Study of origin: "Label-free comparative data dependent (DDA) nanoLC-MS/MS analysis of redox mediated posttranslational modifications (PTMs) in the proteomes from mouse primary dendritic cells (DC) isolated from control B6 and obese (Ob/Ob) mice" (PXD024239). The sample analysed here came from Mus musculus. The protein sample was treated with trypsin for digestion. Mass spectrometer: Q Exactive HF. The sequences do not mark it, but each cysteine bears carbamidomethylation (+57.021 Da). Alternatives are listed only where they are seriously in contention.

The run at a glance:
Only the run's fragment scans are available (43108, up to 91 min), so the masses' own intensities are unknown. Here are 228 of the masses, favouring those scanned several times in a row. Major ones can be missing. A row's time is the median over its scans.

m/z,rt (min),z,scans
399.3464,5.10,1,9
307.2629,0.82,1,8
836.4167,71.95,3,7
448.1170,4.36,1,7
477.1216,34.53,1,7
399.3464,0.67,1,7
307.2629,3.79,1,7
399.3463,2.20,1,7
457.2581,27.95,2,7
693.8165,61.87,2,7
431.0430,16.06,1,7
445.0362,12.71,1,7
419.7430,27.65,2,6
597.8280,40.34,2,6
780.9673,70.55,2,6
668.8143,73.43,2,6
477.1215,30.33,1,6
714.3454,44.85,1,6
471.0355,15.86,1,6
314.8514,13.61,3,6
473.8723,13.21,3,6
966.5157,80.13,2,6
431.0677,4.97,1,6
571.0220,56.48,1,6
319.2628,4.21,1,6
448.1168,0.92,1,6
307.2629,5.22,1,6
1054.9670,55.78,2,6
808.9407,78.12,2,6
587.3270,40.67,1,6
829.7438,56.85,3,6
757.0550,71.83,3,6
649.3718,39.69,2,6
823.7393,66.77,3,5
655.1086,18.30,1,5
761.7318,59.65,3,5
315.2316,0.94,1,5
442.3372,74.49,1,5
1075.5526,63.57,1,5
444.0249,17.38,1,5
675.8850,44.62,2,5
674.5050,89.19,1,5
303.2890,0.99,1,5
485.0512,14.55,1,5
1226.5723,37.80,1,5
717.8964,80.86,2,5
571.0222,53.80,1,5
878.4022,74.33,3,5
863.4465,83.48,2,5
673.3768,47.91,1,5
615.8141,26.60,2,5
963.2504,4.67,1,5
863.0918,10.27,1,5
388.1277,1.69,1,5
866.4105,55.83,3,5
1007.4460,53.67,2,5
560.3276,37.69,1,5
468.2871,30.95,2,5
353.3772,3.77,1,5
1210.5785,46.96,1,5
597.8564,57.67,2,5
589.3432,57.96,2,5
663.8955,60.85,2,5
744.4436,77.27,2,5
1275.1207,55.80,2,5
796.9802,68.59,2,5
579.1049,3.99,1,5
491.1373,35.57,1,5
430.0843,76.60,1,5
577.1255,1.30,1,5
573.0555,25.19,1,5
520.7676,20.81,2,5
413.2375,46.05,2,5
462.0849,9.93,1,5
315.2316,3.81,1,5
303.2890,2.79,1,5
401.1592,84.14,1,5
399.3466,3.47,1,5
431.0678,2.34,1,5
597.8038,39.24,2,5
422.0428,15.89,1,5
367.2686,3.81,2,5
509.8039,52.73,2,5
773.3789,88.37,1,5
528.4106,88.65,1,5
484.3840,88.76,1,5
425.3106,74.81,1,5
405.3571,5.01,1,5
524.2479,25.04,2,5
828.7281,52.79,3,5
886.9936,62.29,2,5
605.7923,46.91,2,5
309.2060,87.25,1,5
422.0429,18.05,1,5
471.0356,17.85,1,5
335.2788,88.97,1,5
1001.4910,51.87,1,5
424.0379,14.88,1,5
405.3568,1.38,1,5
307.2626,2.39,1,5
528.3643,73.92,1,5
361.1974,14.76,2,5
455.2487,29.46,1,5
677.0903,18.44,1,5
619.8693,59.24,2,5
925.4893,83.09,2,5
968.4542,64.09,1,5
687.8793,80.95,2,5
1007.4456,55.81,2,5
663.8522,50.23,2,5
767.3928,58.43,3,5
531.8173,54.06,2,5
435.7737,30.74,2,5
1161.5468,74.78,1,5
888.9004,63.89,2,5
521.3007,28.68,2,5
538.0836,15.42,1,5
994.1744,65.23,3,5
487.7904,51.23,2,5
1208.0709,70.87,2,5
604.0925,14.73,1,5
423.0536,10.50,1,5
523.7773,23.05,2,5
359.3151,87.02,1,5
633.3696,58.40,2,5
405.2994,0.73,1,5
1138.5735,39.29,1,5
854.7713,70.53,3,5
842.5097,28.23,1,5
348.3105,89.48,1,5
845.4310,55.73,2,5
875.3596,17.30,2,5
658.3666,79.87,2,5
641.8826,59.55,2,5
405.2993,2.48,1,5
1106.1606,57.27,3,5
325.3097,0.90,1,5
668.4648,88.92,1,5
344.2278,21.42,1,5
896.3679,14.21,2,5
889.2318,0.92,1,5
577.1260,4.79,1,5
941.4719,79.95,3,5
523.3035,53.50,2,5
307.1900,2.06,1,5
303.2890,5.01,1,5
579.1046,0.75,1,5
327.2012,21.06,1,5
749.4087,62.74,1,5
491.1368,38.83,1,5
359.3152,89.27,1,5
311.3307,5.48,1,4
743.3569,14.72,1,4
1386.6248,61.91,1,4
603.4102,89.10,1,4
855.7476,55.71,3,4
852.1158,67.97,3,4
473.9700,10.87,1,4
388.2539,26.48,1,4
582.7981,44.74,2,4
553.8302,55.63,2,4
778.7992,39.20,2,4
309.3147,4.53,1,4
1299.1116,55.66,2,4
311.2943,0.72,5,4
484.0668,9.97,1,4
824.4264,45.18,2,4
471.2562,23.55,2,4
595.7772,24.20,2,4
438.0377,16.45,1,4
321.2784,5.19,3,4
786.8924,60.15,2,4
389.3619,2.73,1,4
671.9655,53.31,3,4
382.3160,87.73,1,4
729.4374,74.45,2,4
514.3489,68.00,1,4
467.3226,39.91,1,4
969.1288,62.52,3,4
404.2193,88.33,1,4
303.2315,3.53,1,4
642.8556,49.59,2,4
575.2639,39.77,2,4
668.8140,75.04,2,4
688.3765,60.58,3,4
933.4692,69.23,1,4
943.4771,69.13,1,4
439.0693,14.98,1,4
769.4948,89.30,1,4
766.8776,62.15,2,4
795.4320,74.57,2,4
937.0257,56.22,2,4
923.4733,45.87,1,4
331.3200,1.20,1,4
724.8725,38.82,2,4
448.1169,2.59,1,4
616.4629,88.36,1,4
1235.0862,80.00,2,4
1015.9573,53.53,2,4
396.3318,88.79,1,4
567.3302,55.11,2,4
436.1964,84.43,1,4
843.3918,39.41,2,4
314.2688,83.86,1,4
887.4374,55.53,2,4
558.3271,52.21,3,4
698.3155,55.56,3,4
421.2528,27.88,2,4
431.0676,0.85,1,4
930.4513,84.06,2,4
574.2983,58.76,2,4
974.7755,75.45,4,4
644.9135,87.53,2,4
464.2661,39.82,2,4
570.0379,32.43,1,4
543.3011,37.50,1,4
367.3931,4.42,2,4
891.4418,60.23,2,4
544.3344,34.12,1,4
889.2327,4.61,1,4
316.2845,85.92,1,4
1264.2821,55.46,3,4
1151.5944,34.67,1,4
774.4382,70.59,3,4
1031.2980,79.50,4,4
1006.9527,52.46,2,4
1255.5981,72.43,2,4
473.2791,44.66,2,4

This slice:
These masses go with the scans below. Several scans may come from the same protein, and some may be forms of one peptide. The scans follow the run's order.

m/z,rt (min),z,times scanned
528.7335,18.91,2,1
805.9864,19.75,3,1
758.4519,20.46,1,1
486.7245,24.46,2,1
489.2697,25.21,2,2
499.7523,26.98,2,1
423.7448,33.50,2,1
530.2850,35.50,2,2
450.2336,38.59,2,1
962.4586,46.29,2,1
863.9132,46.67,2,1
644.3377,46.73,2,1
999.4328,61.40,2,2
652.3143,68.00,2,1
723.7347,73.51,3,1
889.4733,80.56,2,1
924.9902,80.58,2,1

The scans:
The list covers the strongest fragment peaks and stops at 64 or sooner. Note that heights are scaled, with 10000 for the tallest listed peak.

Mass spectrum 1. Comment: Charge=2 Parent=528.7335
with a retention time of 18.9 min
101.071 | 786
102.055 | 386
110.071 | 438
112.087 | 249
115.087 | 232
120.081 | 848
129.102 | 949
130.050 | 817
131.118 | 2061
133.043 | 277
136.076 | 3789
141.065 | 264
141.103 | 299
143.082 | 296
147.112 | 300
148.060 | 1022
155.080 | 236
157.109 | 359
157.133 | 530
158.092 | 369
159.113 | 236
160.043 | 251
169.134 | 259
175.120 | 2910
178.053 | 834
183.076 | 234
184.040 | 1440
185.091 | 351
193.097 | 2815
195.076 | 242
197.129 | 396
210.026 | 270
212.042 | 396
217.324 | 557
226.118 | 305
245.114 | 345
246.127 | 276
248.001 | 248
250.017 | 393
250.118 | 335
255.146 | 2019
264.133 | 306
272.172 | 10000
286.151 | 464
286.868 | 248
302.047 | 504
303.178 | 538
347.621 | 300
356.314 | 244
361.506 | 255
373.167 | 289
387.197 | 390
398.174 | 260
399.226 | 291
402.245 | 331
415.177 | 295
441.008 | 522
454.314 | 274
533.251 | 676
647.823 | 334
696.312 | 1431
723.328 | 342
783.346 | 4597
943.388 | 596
Proposed peptides:
  LCSYTCPR - 0.99
Source protein: Transcriptional repressor CTCF (Ctcf, Q61164)
Fragment annotation: 175.120 [y1] | 272.172 [y2] | 533.251 [y4] | 696.312 [y5] | 783.346 [y6] | 157.109 [y1-H2O] | 158.092 [y1-NH3] | 255.146 [y2-NH3] | 415.177 [y3-NH3] | 246.127 [a2] | 112.087 [immonium R-NH3] | 133.043 [immonium C(cam)] | 136.076 [immonium Y]

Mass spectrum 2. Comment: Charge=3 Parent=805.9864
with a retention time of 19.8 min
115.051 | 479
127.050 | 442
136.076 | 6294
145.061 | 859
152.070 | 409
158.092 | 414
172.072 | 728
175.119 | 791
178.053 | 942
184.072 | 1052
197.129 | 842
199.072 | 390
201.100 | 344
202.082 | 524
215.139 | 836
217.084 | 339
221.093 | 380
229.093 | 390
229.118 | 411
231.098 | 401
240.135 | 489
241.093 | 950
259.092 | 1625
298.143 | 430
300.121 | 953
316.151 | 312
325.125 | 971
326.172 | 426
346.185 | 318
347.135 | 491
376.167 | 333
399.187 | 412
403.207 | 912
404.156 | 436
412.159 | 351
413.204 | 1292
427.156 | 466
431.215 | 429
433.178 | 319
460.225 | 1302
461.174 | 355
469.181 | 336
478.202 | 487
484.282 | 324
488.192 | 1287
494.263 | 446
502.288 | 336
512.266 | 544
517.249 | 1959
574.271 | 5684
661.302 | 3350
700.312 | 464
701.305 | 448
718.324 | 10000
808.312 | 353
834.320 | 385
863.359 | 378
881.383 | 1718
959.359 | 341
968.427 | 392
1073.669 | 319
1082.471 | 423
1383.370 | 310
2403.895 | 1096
Proposed peptides: unknown

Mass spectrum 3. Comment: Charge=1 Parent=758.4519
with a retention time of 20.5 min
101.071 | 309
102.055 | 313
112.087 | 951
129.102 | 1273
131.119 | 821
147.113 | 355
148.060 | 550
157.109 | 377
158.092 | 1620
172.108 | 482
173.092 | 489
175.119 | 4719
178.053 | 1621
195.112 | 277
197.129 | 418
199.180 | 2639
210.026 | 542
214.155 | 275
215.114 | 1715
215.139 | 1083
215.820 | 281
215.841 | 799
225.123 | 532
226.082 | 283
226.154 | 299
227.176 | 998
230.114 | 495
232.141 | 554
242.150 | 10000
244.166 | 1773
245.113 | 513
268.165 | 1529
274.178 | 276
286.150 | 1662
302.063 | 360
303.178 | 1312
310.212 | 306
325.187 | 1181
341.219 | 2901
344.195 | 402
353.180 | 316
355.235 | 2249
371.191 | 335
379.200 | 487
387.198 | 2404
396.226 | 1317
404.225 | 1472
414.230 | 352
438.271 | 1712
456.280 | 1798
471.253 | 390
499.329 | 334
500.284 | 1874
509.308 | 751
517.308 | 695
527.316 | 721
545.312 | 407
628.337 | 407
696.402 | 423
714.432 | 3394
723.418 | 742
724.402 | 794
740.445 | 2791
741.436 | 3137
Proposed peptides:
  QLLATGR - 0.45
  QLLTAGR - 0.25
Two adjacent residues could be the other way round.
Source protein: Pleckstrin homology domain-containing family F member 1 (Plekhf1, Q3TB82), if the peptide is right
Fragment annotation for the first candidate: 175.119 [y1] | 232.141 [y2] | 404.225 [y4] | 517.308 [y5] | 242.150 [b2] | 355.235 [b3] | 527.316 [b5] | 157.109 [y1-H2O] | 387.198 [y4-NH3] | 500.284 [y5-NH3] | 509.308 [b5-H2O] | 101.071 [a1] | 214.155 [a2] | 740.445 [p-H2O] | 173.092 [int(AT)] | 199.180 [int(LL-CO)] | 227.176 [int(LL)] | 230.114 [int(ATG)] | 112.087 [immonium R-NH3]

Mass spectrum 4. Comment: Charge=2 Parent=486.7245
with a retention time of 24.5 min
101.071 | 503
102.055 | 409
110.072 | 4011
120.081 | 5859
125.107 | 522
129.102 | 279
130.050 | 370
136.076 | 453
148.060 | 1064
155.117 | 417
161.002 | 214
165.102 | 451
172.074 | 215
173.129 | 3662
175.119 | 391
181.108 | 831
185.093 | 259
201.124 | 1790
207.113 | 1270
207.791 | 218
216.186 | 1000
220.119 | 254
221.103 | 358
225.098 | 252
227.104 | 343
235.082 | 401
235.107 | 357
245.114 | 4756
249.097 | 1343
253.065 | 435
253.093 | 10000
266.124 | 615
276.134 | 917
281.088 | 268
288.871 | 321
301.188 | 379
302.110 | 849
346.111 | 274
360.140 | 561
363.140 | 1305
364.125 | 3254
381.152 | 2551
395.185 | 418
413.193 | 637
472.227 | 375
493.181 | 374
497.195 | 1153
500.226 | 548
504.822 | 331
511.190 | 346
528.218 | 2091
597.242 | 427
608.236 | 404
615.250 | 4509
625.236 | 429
Proposed peptides:
  LSFQHDPE - 0.95
Source protein: Neutral alpha-glucosidase AB (Ganab, Q8BHN3)
Fragment annotation: 148.060 [y1] | 245.114 [y2] | 360.140 [y3] | 497.195 [y4] | 201.124 [b2] | 413.193 [b7++] | 130.050 [y1-H2O] | 227.104 [y2-H2O] | 608.236 [y5-NH3] | 173.129 [a2] | 381.152 [int(QHD)] | 500.226 [int(SFQH)] | 528.218 [int(FQHD)] | 101.071 [immonium Q] | 102.055 [immonium E] | 110.072 [immonium H] | 120.081 [immonium F]

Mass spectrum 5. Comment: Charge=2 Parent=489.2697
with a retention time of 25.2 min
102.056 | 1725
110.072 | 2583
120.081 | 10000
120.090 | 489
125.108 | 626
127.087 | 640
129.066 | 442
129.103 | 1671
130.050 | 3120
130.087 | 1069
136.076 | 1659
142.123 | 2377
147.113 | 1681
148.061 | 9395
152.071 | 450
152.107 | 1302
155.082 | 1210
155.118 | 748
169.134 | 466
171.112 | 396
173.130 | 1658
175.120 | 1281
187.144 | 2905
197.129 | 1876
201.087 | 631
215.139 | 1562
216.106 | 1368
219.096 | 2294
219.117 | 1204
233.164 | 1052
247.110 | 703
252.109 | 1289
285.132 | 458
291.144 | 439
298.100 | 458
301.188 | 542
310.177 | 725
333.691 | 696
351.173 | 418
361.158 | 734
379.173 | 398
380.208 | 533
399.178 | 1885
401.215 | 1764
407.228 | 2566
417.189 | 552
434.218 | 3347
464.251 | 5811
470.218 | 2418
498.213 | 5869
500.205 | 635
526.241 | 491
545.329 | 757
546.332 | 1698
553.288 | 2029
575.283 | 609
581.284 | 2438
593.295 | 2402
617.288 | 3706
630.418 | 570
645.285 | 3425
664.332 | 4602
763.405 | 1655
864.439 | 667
Proposed peptides:
  LTVAEGPYK - 0.99
Source protein: Neutral alpha-glucosidase AB (Ganab, Q8BHN3)
Fragment annotation: 147.113 [y1] | 310.177 [y2] | 407.228 [y3] | 464.251 [y4] | 593.295 [y5] | 664.332 [y6] | 763.405 [y7] | 864.439 [y8] | 215.139 [b2] | 129.103 [y1-H2O] | 130.087 [y1-NH3] | 575.283 [y5-H2O] | 197.129 [b2-H2O] | 187.144 [a2] | 102.056 [immonium E] | 136.076 [immonium Y]

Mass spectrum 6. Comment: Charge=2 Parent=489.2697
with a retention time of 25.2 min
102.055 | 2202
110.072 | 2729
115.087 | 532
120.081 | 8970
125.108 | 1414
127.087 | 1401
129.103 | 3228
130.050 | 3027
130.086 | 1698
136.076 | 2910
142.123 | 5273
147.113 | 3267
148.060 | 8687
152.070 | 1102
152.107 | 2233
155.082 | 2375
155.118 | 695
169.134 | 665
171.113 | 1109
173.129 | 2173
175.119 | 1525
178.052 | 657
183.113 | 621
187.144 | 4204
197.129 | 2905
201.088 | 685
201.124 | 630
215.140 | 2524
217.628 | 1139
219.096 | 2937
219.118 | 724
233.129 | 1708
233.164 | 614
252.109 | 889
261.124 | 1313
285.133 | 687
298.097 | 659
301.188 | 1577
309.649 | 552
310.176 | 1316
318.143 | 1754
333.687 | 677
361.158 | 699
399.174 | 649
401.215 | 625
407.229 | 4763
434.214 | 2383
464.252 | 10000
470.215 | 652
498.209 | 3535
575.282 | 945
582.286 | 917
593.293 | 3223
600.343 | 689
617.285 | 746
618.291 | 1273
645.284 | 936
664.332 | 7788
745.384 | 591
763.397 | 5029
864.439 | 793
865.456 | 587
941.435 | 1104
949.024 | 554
Same precursor as scan 5 and at about the same time. Recurring here: scan 5's y1, y2, y3, y4, y5, y6, y7 and y8.
Proposed peptides:
  LTVAEGPYK - 0.99
Source protein: Neutral alpha-glucosidase AB (Ganab, Q8BHN3)
Fragment annotation: 147.113 [y1] | 310.176 [y2] | 407.229 [y3] | 464.252 [y4] | 593.293 [y5] | 664.332 [y6] | 763.397 [y7] | 864.439 [y8] | 215.140 [b2] | 129.103 [y1-H2O] | 130.086 [y1-NH3] | 575.282 [y5-H2O] | 745.384 [y7-H2O] | 197.129 [b2-H2O] | 187.144 [a2] | 318.143 [int(GPY)] | 102.055 [immonium E] | 136.076 [immonium Y]

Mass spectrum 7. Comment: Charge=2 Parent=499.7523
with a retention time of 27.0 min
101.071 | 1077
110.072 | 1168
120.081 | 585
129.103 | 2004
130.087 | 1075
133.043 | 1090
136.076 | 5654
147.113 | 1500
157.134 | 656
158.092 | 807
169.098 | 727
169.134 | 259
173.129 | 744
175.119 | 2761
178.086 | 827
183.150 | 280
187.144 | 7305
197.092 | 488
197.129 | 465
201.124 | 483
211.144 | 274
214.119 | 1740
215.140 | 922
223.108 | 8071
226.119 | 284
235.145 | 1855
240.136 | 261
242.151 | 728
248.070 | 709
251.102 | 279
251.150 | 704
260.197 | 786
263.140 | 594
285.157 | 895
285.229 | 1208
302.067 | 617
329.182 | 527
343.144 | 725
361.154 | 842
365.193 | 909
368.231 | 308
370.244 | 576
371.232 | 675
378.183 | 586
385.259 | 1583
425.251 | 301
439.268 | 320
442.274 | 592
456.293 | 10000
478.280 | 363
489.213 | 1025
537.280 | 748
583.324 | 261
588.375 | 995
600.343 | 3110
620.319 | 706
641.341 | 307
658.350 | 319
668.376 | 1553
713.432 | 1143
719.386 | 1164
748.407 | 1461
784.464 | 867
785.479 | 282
Proposed peptides: no peptide assigned

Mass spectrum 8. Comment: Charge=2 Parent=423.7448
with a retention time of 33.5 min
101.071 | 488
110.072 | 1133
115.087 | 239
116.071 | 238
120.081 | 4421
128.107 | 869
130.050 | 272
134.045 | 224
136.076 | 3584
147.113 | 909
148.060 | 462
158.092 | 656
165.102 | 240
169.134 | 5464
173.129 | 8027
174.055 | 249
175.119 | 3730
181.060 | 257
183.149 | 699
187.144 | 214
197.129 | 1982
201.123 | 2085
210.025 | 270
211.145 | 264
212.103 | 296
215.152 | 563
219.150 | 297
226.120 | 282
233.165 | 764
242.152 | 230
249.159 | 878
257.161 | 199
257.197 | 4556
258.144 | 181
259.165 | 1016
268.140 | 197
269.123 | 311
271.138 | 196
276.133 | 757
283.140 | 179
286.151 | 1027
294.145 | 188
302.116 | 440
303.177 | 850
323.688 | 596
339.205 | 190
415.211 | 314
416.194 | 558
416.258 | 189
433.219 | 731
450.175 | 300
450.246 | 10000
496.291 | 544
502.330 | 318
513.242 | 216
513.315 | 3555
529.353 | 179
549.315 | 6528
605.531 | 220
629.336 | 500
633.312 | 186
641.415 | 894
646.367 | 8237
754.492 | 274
Proposed peptides:
  SIPVFQR - 0.99
Source protein: Neutral alpha-glucosidase AB (Ganab, Q8BHN3)
Fragment annotation: 175.119 [y1] | 303.177 [y2] | 450.246 [y3] | 549.315 [y4] | 646.367 [y5] | 323.688 [y5++] | 201.123 [b2] | 158.092 [y1-NH3] | 286.151 [y2-NH3] | 433.219 [y3-NH3] | 629.336 [y5-NH3] | 173.129 [a2] | 169.134 [int(PV-CO)] | 183.149 [int(IP-CO)] | 197.129 [int(PV)] | 211.145 [int(IP)] | 276.133 [int(FQ)] | 101.071 [immonium Q] | 120.081 [immonium F]

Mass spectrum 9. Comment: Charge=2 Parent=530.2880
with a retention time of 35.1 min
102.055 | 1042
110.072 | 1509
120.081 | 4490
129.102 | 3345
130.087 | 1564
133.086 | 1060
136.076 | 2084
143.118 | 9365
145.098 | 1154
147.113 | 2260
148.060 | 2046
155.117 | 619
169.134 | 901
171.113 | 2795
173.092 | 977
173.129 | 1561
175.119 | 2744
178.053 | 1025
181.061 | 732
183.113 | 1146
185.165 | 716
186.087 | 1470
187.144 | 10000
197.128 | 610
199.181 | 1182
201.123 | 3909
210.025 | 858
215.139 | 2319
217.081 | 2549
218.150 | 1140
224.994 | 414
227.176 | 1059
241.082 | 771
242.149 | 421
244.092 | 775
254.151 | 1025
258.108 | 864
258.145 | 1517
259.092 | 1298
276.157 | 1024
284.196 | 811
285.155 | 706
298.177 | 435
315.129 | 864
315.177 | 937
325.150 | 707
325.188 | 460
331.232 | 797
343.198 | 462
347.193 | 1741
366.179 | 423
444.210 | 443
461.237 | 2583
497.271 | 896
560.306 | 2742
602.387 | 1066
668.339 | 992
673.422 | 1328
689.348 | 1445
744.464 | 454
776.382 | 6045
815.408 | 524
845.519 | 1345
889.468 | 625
Proposed peptides:
  GLLSEVNAEK - 0.99
Source protein: Transcriptional repressor CTCF (Ctcf, Q61164)
Fragment annotation: 147.113 [y1] | 276.157 [y2] | 347.193 [y3] | 461.237 [y4] | 560.306 [y5] | 689.348 [y6] | 776.382 [y7] | 889.468 [y8] | 171.113 [b2] | 284.196 [b3] | 129.102 [y1-H2O] | 130.087 [y1-NH3] | 258.145 [y2-H2O] | 444.210 [y4-NH3] | 143.118 [a2] | 285.155 [int(VNA)] | 315.129 [int(NAE)] | 102.055 [immonium E]

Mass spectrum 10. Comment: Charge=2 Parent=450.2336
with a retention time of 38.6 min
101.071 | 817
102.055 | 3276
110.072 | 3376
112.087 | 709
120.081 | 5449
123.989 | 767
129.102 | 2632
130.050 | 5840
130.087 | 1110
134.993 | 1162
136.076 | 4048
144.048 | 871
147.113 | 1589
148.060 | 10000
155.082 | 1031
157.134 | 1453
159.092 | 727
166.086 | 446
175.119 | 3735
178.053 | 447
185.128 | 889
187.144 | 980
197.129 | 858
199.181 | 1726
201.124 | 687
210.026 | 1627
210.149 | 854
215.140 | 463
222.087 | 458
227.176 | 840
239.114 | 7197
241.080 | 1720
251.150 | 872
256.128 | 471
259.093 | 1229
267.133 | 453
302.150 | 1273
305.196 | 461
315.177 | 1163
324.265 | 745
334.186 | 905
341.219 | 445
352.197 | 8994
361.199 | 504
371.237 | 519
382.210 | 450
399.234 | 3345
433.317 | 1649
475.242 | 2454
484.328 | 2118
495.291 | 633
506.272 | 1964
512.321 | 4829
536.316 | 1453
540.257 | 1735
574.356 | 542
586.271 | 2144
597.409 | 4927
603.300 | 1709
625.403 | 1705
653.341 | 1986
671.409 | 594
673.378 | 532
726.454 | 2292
Proposed peptides:
  THLPGFVE - 0.98
Source protein: Peroxiredoxin-5, mitochondrial (Prdx5, P99029)
Fragment annotation: 148.060 [y1] | 239.114 [b2] | 352.197 [b3] | 506.272 [b5] | 653.341 [b6] | 130.050 [y1-H2O] | 334.186 [b3-H2O] | 302.150 [int(PGF)] | 102.055 [immonium E] | 110.072 [immonium H] | 120.081 [immonium F]

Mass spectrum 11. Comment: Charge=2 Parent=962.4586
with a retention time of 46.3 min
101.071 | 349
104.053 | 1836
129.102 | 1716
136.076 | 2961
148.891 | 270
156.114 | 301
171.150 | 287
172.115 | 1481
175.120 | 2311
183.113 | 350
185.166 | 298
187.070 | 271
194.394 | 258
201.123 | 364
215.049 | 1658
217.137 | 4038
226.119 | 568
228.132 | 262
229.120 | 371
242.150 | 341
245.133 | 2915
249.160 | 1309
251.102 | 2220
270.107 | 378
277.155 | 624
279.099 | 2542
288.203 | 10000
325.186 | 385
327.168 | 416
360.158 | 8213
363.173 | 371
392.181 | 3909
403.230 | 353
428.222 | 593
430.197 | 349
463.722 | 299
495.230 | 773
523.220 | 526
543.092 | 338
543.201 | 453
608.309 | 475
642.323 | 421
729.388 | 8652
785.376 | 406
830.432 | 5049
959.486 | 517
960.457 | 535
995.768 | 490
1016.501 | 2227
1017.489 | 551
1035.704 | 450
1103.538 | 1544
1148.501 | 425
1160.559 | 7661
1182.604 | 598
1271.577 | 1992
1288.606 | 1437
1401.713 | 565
Proposed peptides:
  MLDYLQGSGETPQTDIR - 0.99
Source protein: Neutral alpha-glucosidase AB (Ganab, Q8BHN3)
Fragment annotation: 175.120 [y1] | 288.203 [y2] | 403.230 [y3] | 729.388 [y6] | 830.432 [y7] | 959.486 [y8] | 1016.501 [y9] | 1103.538 [y10] | 1160.559 [y11] | 1288.606 [y12] | 1401.713 [y13] | 245.133 [b2] | 360.158 [b3] | 523.220 [b4] | 1271.577 [y12-NH3] | 217.137 [a2] | 495.230 [a4] | 187.070 [int(GE)] | 201.123 [int(LD-CO)] | 226.119 [int(PQ)] | 229.120 [int(LD)] | 242.150 [int(LQ)] | 249.160 [int(YL-CO)] | 251.102 [int(DY-CO)] | 277.155 [int(YL)] | 279.099 [int(DY)] | 327.168 [int(TPQ)] | 392.181 [int(LDY)] | 101.071 [immonium Q] | 104.053 [immonium M] | 136.076 [immonium Y]

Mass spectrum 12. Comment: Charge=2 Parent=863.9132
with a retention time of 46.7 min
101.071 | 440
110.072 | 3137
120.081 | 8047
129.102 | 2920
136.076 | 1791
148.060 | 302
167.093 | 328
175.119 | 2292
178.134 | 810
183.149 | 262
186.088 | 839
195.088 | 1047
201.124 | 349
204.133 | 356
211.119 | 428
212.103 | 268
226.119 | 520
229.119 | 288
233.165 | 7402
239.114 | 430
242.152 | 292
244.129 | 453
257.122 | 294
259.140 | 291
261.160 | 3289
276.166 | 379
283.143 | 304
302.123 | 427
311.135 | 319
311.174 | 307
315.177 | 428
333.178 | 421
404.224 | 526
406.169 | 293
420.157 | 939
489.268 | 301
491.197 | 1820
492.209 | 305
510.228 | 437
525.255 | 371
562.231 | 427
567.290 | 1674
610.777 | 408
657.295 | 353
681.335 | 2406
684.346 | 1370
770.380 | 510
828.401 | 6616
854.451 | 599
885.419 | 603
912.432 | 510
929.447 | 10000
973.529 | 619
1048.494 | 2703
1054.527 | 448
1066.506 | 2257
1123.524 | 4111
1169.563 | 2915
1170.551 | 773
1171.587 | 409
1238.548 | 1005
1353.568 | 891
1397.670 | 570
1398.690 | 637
Proposed peptides:
  LFLDDGHTFNYQTR - 0.99
Source protein: Neutral alpha-glucosidase AB (Ganab, Q8BHN3)
Fragment annotation: 175.119 [y1] | 276.166 [y2] | 404.224 [y3] | 567.290 [y4] | 681.335 [y5] | 828.401 [y6] | 929.447 [y7] | 1066.506 [y8] | 1123.524 [y9] | 1238.548 [y10] | 1353.568 [y11] | 261.160 [b2] | 489.268 [b4] | 259.140 [y2-NH3] | 912.432 [y7-NH3] | 1048.494 [y8-H2O] | 610.777 [y10-H2O++] | 233.165 [a2] | 167.093 [int(GH-CO)] | 195.088 [int(GH)] | 201.124 [int(LD-CO)] | 211.119 [int(HT-CO)] | 229.119 [int(LD)] | 239.114 [int(HT)] | 406.169 [int(NYQ)] | 101.071 [immonium Q] | 110.072 [immonium H] | 120.081 [immonium F] | 136.076 [immonium Y]

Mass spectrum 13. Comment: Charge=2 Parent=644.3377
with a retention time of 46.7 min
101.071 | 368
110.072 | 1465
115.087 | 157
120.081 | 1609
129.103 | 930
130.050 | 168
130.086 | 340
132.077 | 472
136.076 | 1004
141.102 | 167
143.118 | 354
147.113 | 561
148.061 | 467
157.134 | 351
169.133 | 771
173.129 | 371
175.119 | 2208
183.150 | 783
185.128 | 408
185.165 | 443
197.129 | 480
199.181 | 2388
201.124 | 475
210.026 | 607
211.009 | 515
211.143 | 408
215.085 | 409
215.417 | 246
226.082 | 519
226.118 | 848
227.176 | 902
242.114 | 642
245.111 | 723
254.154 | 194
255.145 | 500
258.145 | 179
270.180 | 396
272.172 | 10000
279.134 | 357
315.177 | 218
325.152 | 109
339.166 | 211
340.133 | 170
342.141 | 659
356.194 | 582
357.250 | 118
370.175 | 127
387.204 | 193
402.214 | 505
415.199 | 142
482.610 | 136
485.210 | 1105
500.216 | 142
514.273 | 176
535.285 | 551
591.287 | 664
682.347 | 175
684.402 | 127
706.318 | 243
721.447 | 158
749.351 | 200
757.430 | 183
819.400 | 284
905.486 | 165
Proposed peptides:
  LINQLDGFDPR - 0.99
Source protein: 26S proteasome regulatory subunit 7 (Psmc2, P46471)
Fragment annotation: 175.119 [y1] | 272.172 [y2] | 387.204 [y3] | 591.287 [y5] | 706.318 [y6] | 819.400 [y7] | 227.176 [b2] | 255.145 [y2-NH3] | 370.175 [y3-NH3] | 199.181 [a2] | 356.194 [int(INQ)] | 101.071 [immonium Q] | 120.081 [immonium F]

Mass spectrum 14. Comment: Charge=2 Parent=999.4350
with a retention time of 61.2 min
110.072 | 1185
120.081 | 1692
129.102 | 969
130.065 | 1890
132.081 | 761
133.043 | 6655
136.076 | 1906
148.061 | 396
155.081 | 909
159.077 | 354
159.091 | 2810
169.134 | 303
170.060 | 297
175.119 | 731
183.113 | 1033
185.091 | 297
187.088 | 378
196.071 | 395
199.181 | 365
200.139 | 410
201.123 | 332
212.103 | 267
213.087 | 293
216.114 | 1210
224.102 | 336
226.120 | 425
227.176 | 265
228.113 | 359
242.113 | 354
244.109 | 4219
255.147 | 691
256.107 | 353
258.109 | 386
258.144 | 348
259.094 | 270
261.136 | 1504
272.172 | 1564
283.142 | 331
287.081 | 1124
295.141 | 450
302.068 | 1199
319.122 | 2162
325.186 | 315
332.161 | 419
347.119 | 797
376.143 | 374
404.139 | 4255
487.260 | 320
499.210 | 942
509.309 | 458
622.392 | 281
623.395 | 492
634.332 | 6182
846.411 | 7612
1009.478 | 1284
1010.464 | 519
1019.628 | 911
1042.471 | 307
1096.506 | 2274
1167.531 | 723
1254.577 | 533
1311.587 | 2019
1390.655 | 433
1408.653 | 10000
Proposed peptides:
  GWCWPGSASYPDFTNPR - 0.99
Source protein: Neutral alpha-glucosidase AB (Ganab, Q8BHN3)
Fragment annotation: 175.119 [y1] | 272.172 [y2] | 487.260 [y4] | 634.332 [y5] | 846.411 [y7] | 1009.478 [y8] | 1096.506 [y9] | 1167.531 [y10] | 1254.577 [y11] | 1311.587 [y12] | 1408.653 [y13] | 244.109 [b2] | 404.139 [b3] | 255.147 [y2-NH3] | 1390.655 [y13-H2O] | 216.114 [a2] | 376.143 [a3] | 155.081 [int(PG)] | 159.077 [int(SA)] | 185.091 [int(PD-CO)] | 212.103 [int(NP)] | 213.087 [int(PD)] | 224.102 [int(PGS-H2O)] | 242.113 [int(PGS)] | 319.122 [int(WC-CO)] | 347.119 [int(WC)] | 120.081 [immonium F] | 133.043 [immonium C(cam)] | 136.076 [immonium Y] | 159.091 [immonium W]

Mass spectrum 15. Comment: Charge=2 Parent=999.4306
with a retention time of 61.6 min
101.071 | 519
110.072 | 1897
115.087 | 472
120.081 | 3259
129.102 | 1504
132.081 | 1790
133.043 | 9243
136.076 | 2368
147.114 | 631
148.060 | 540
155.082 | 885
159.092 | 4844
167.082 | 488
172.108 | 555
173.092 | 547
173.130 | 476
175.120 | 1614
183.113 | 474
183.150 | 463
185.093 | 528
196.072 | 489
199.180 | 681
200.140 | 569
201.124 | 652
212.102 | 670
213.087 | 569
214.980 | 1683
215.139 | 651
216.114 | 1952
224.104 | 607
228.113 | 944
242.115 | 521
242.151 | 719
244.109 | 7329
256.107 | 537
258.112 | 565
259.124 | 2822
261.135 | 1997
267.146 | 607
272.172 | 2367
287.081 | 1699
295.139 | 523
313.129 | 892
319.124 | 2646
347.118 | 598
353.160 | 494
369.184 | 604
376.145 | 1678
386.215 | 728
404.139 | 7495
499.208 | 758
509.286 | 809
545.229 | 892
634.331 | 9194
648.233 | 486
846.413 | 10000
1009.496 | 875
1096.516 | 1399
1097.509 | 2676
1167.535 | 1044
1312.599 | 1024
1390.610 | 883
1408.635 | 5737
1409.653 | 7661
The same precursor as scan 14 and at about the same time. Recurring here: scan 14's b3, y1, y2, y5, y7, y9, y10 and y13.
Proposed peptides:
  GWCWPGSASYPDFTNPR - 0.99
Source protein: Neutral alpha-glucosidase AB (Ganab, Q8BHN3)
Fragment annotation: 175.120 [y1] | 272.172 [y2] | 386.215 [y3] | 634.331 [y5] | 846.413 [y7] | 1096.516 [y9] | 1167.535 [y10] | 1408.635 [y13] | 244.109 [b2] | 404.139 [b3] | 369.184 [y3-NH3] | 216.114 [a2] | 376.145 [a3] | 155.082 [int(PG)] | 185.093 [int(PD-CO)] | 212.102 [int(NP)] | 213.087 [int(PD)] | 224.104 [int(PGS-H2O)] | 242.115 [int(PGS)] | 319.124 [int(WC-CO)] | 347.118 [int(WC)] | 120.081 [immonium F] | 133.043 [immonium C(cam)] | 136.076 [immonium Y] | 159.092 [immonium W]

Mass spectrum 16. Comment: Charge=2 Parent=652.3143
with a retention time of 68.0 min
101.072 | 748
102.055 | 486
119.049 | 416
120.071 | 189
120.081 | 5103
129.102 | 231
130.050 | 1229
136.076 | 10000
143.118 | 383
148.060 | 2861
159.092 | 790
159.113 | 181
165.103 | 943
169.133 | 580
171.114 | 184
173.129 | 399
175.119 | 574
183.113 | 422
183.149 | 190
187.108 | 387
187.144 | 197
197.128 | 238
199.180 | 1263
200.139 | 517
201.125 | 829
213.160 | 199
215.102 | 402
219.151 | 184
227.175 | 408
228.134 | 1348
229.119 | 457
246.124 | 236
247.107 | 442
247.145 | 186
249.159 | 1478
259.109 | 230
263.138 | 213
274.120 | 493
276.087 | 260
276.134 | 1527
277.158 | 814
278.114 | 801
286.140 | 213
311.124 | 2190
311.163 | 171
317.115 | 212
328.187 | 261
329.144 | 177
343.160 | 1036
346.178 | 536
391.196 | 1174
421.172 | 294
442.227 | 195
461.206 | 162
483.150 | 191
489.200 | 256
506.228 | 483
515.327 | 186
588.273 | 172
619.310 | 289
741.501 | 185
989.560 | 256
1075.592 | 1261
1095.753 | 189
Proposed peptides:
  LYNLDVFQYE - 0.95
Source protein: Neutral alpha-glucosidase AB (Ganab, Q8BHN3)
Fragment annotation: 148.060 [y1] | 311.124 [y2] | 277.158 [b2] | 391.196 [b3] | 619.310 [b5] | 130.050 [y1-H2O] | 421.172 [y3-H2O] | 249.159 [a2] | 187.108 [int(DV-CO)] | 200.139 [int(NL-CO)] | 201.125 [int(LD-CO)] | 215.102 [int(DV)] | 219.151 [int(VF-CO)] | 228.134 [int(NL)] | 229.119 [int(LD)] | 247.145 [int(VF)] | 276.134 [int(FQ)] | 278.114 [int(YN)] | 328.187 [int(LDV)] | 343.160 [int(NLD)] | 442.227 [int(NLDV)] | 506.228 [int(YNLD)] | 101.072 [immonium Q] | 102.055 [immonium E] | 120.081 [immonium F] | 136.076 [immonium Y]

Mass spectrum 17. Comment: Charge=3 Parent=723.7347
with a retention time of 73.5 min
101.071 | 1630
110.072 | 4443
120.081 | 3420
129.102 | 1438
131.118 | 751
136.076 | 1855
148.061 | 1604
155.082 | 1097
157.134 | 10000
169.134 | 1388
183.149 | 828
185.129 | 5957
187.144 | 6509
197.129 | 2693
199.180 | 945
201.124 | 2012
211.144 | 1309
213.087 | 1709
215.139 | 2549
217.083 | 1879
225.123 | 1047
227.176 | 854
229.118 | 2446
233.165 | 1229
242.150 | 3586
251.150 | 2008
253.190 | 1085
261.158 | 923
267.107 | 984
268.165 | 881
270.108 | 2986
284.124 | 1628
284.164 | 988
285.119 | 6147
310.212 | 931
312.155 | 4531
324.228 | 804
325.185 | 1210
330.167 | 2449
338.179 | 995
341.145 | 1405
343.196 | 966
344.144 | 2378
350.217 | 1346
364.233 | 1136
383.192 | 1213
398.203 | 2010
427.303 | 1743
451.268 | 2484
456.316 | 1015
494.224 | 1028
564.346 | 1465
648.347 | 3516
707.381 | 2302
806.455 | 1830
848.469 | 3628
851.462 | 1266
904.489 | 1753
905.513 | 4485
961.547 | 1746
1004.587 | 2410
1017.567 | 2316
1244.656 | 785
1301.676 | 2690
Proposed peptides:
  ALLDTLQLGPDALTVHLIHE - 0.90
Source protein: Neutral alpha-glucosidase AB (Ganab, Q8BHN3)
Fragment annotation: 148.061 [y1] | 285.119 [y2] | 398.203 [y3] | 648.347 [y5] | 848.469 [y7] | 961.547 [y8] | 1244.656 [y11] | 1301.676 [y12] | 185.129 [b2] | 267.107 [y2-H2O] | 1004.587 [b10-H2O] | 157.134 [a2] | 268.165 [int(LGP)] | 270.108 [int(GPD)] | 284.124 [int(PDA)] | 312.155 [int(LDT-H2O)] | 325.185 [int(TLQ-H2O)] | 330.167 [int(LDT)] | 341.145 [int(GPDA)] | 343.196 [int(TLQ)] | 350.217 [int(VHL)] | 364.233 [int(HLI)] | 383.192 [int(LGPD)] | 451.268 [int(LTVH)] | 101.071 [immonium Q] | 110.072 [immonium H]

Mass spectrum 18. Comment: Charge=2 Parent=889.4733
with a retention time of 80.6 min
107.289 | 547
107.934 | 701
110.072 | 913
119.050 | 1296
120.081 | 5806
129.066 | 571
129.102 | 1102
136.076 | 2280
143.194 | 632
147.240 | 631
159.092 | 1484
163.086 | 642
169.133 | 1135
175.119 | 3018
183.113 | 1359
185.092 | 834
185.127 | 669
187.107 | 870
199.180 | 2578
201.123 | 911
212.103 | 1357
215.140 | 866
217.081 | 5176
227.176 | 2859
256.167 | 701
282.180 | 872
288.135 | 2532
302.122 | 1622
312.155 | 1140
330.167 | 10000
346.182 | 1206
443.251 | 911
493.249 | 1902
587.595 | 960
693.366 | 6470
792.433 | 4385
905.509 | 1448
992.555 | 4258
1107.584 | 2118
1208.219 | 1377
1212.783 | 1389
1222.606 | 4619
Proposed peptides:
  TDLLLDDSLVSLFGNR - 0.99
Source protein: Peroxiredoxin-5, mitochondrial (Prdx5, P99029)
Fragment annotation: 175.119 [y1] | 346.182 [y3] | 493.249 [y4] | 693.366 [y6] | 792.433 [y7] | 905.509 [y8] | 992.555 [y9] | 1107.584 [y10] | 1222.606 [y11] | 217.081 [b2] | 330.167 [b3] | 443.251 [b4] | 312.155 [b3-H2O] | 183.113 [int(SL-H2O)] | 187.107 [int(VS)] | 199.180 [int(LL-CO)] | 201.123 [int(SL)] | 227.176 [int(LL)] | 120.081 [immonium F]

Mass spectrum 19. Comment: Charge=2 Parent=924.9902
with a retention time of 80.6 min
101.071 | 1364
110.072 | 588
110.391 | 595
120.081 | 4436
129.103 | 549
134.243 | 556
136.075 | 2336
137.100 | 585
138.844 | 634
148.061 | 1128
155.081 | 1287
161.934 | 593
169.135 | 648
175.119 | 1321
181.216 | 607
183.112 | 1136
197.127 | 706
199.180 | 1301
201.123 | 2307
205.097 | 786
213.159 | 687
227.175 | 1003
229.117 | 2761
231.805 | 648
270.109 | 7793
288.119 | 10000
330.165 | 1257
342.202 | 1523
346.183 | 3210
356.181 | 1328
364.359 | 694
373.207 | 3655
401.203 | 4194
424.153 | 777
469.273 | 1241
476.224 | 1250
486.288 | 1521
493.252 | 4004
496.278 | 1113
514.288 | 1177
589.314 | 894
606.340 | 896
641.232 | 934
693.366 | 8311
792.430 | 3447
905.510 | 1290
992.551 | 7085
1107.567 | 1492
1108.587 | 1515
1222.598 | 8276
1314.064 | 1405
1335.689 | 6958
Compared with scan 18, the neutral mass is about 71.03 Da heavier. The peaks in common include scan 18's y3, y4, y6, y7, y8, y9, y10 and y11. Moved by the same mass: that scan's b2 to 288.119 (b3 here), b3 to 401.203 (b4 here), b4 to 514.288 (b5 here).
Proposed peptides:
  ATDLLLDDSLVSLFGNR - 0.99
Source protein: Peroxiredoxin-5, mitochondrial (Prdx5, P99029)
Fragment annotation: 175.119 [y1] | 346.183 [y3] | 493.252 [y4] | 606.340 [y5] | 693.366 [y6] | 792.430 [y7] | 905.510 [y8] | 992.551 [y9] | 1107.567 [y10] | 1222.598 [y11] | 1335.689 [y12] | 288.119 [b3] | 401.203 [b4] | 514.288 [b5] | 476.224 [y4-NH3] | 589.314 [y5-NH3] | 155.081 [b2-H2O] | 270.109 [b3-H2O] | 496.278 [b5-H2O] | 373.207 [a4] | 183.112 [int(SL-H2O)] | 199.180 [int(LL-CO)] | 201.123 [int(SL)] | 205.097 [int(FG)] | 213.159 [int(LV)] | 227.175 [int(LL)] | 229.117 [int(DL)] | 330.165 [int(TDL)] | 342.202 [int(DLL)] | 120.081 [immonium F]

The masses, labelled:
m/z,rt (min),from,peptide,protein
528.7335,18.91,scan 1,LCSYTCPR,Ctcf
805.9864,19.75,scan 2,no label,-
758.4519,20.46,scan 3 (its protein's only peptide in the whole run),QLLATGR (only a guess),"Plekhf1, if the peptide is right (rests on one peptide)"
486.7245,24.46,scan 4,LSFQHDPE,Ganab
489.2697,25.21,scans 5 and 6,LTVAEGPYK,Ganab
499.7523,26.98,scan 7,no label,-
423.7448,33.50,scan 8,SIPVFQR,Ganab
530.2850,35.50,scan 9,GLLSEVNAEK,Ctcf
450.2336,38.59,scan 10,THLPGFVE,Prdx5
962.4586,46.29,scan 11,MLDYLQGSGETPQTDIR,Ganab
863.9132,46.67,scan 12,LFLDDGHTFNYQTR,Ganab
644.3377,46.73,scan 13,LINQLDGFDPR,Psmc2
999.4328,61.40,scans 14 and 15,GWCWPGSASYPDFTNPR,Ganab
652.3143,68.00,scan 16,LYNLDVFQYE,Ganab
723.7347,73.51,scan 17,ALLDTLQLGPDALTVHLIHE,Ganab
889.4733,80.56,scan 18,TDLLLDDSLVSLFGNR,Prdx5
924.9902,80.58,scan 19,ATDLLLDDSLVSLFGNR,Prdx5

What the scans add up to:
- Scans 1 and 9: 2 peptides of Transcriptional repressor CTCF (Ctcf, Q61164). These scans cover residues 235-244 and 270-277 of its 736 residues.
- Scans 4, 5, 6, 8, 11, 12, 14, 15, 16 and 17: 8 peptides of Neutral alpha-glucosidase AB (Ganab, Q8BHN3). These scans cover residues 62-81, 140-148, 279-288, 338-354, 500-516, 799-805, 844-857 and 915-922 of its 944 residues.
- Scans 10, 18 and 19: 3 peptides of Peroxiredoxin-5, mitochondrial (Prdx5, P99029). These scans cover residues 99-106 and 156-172 of its 210 residues.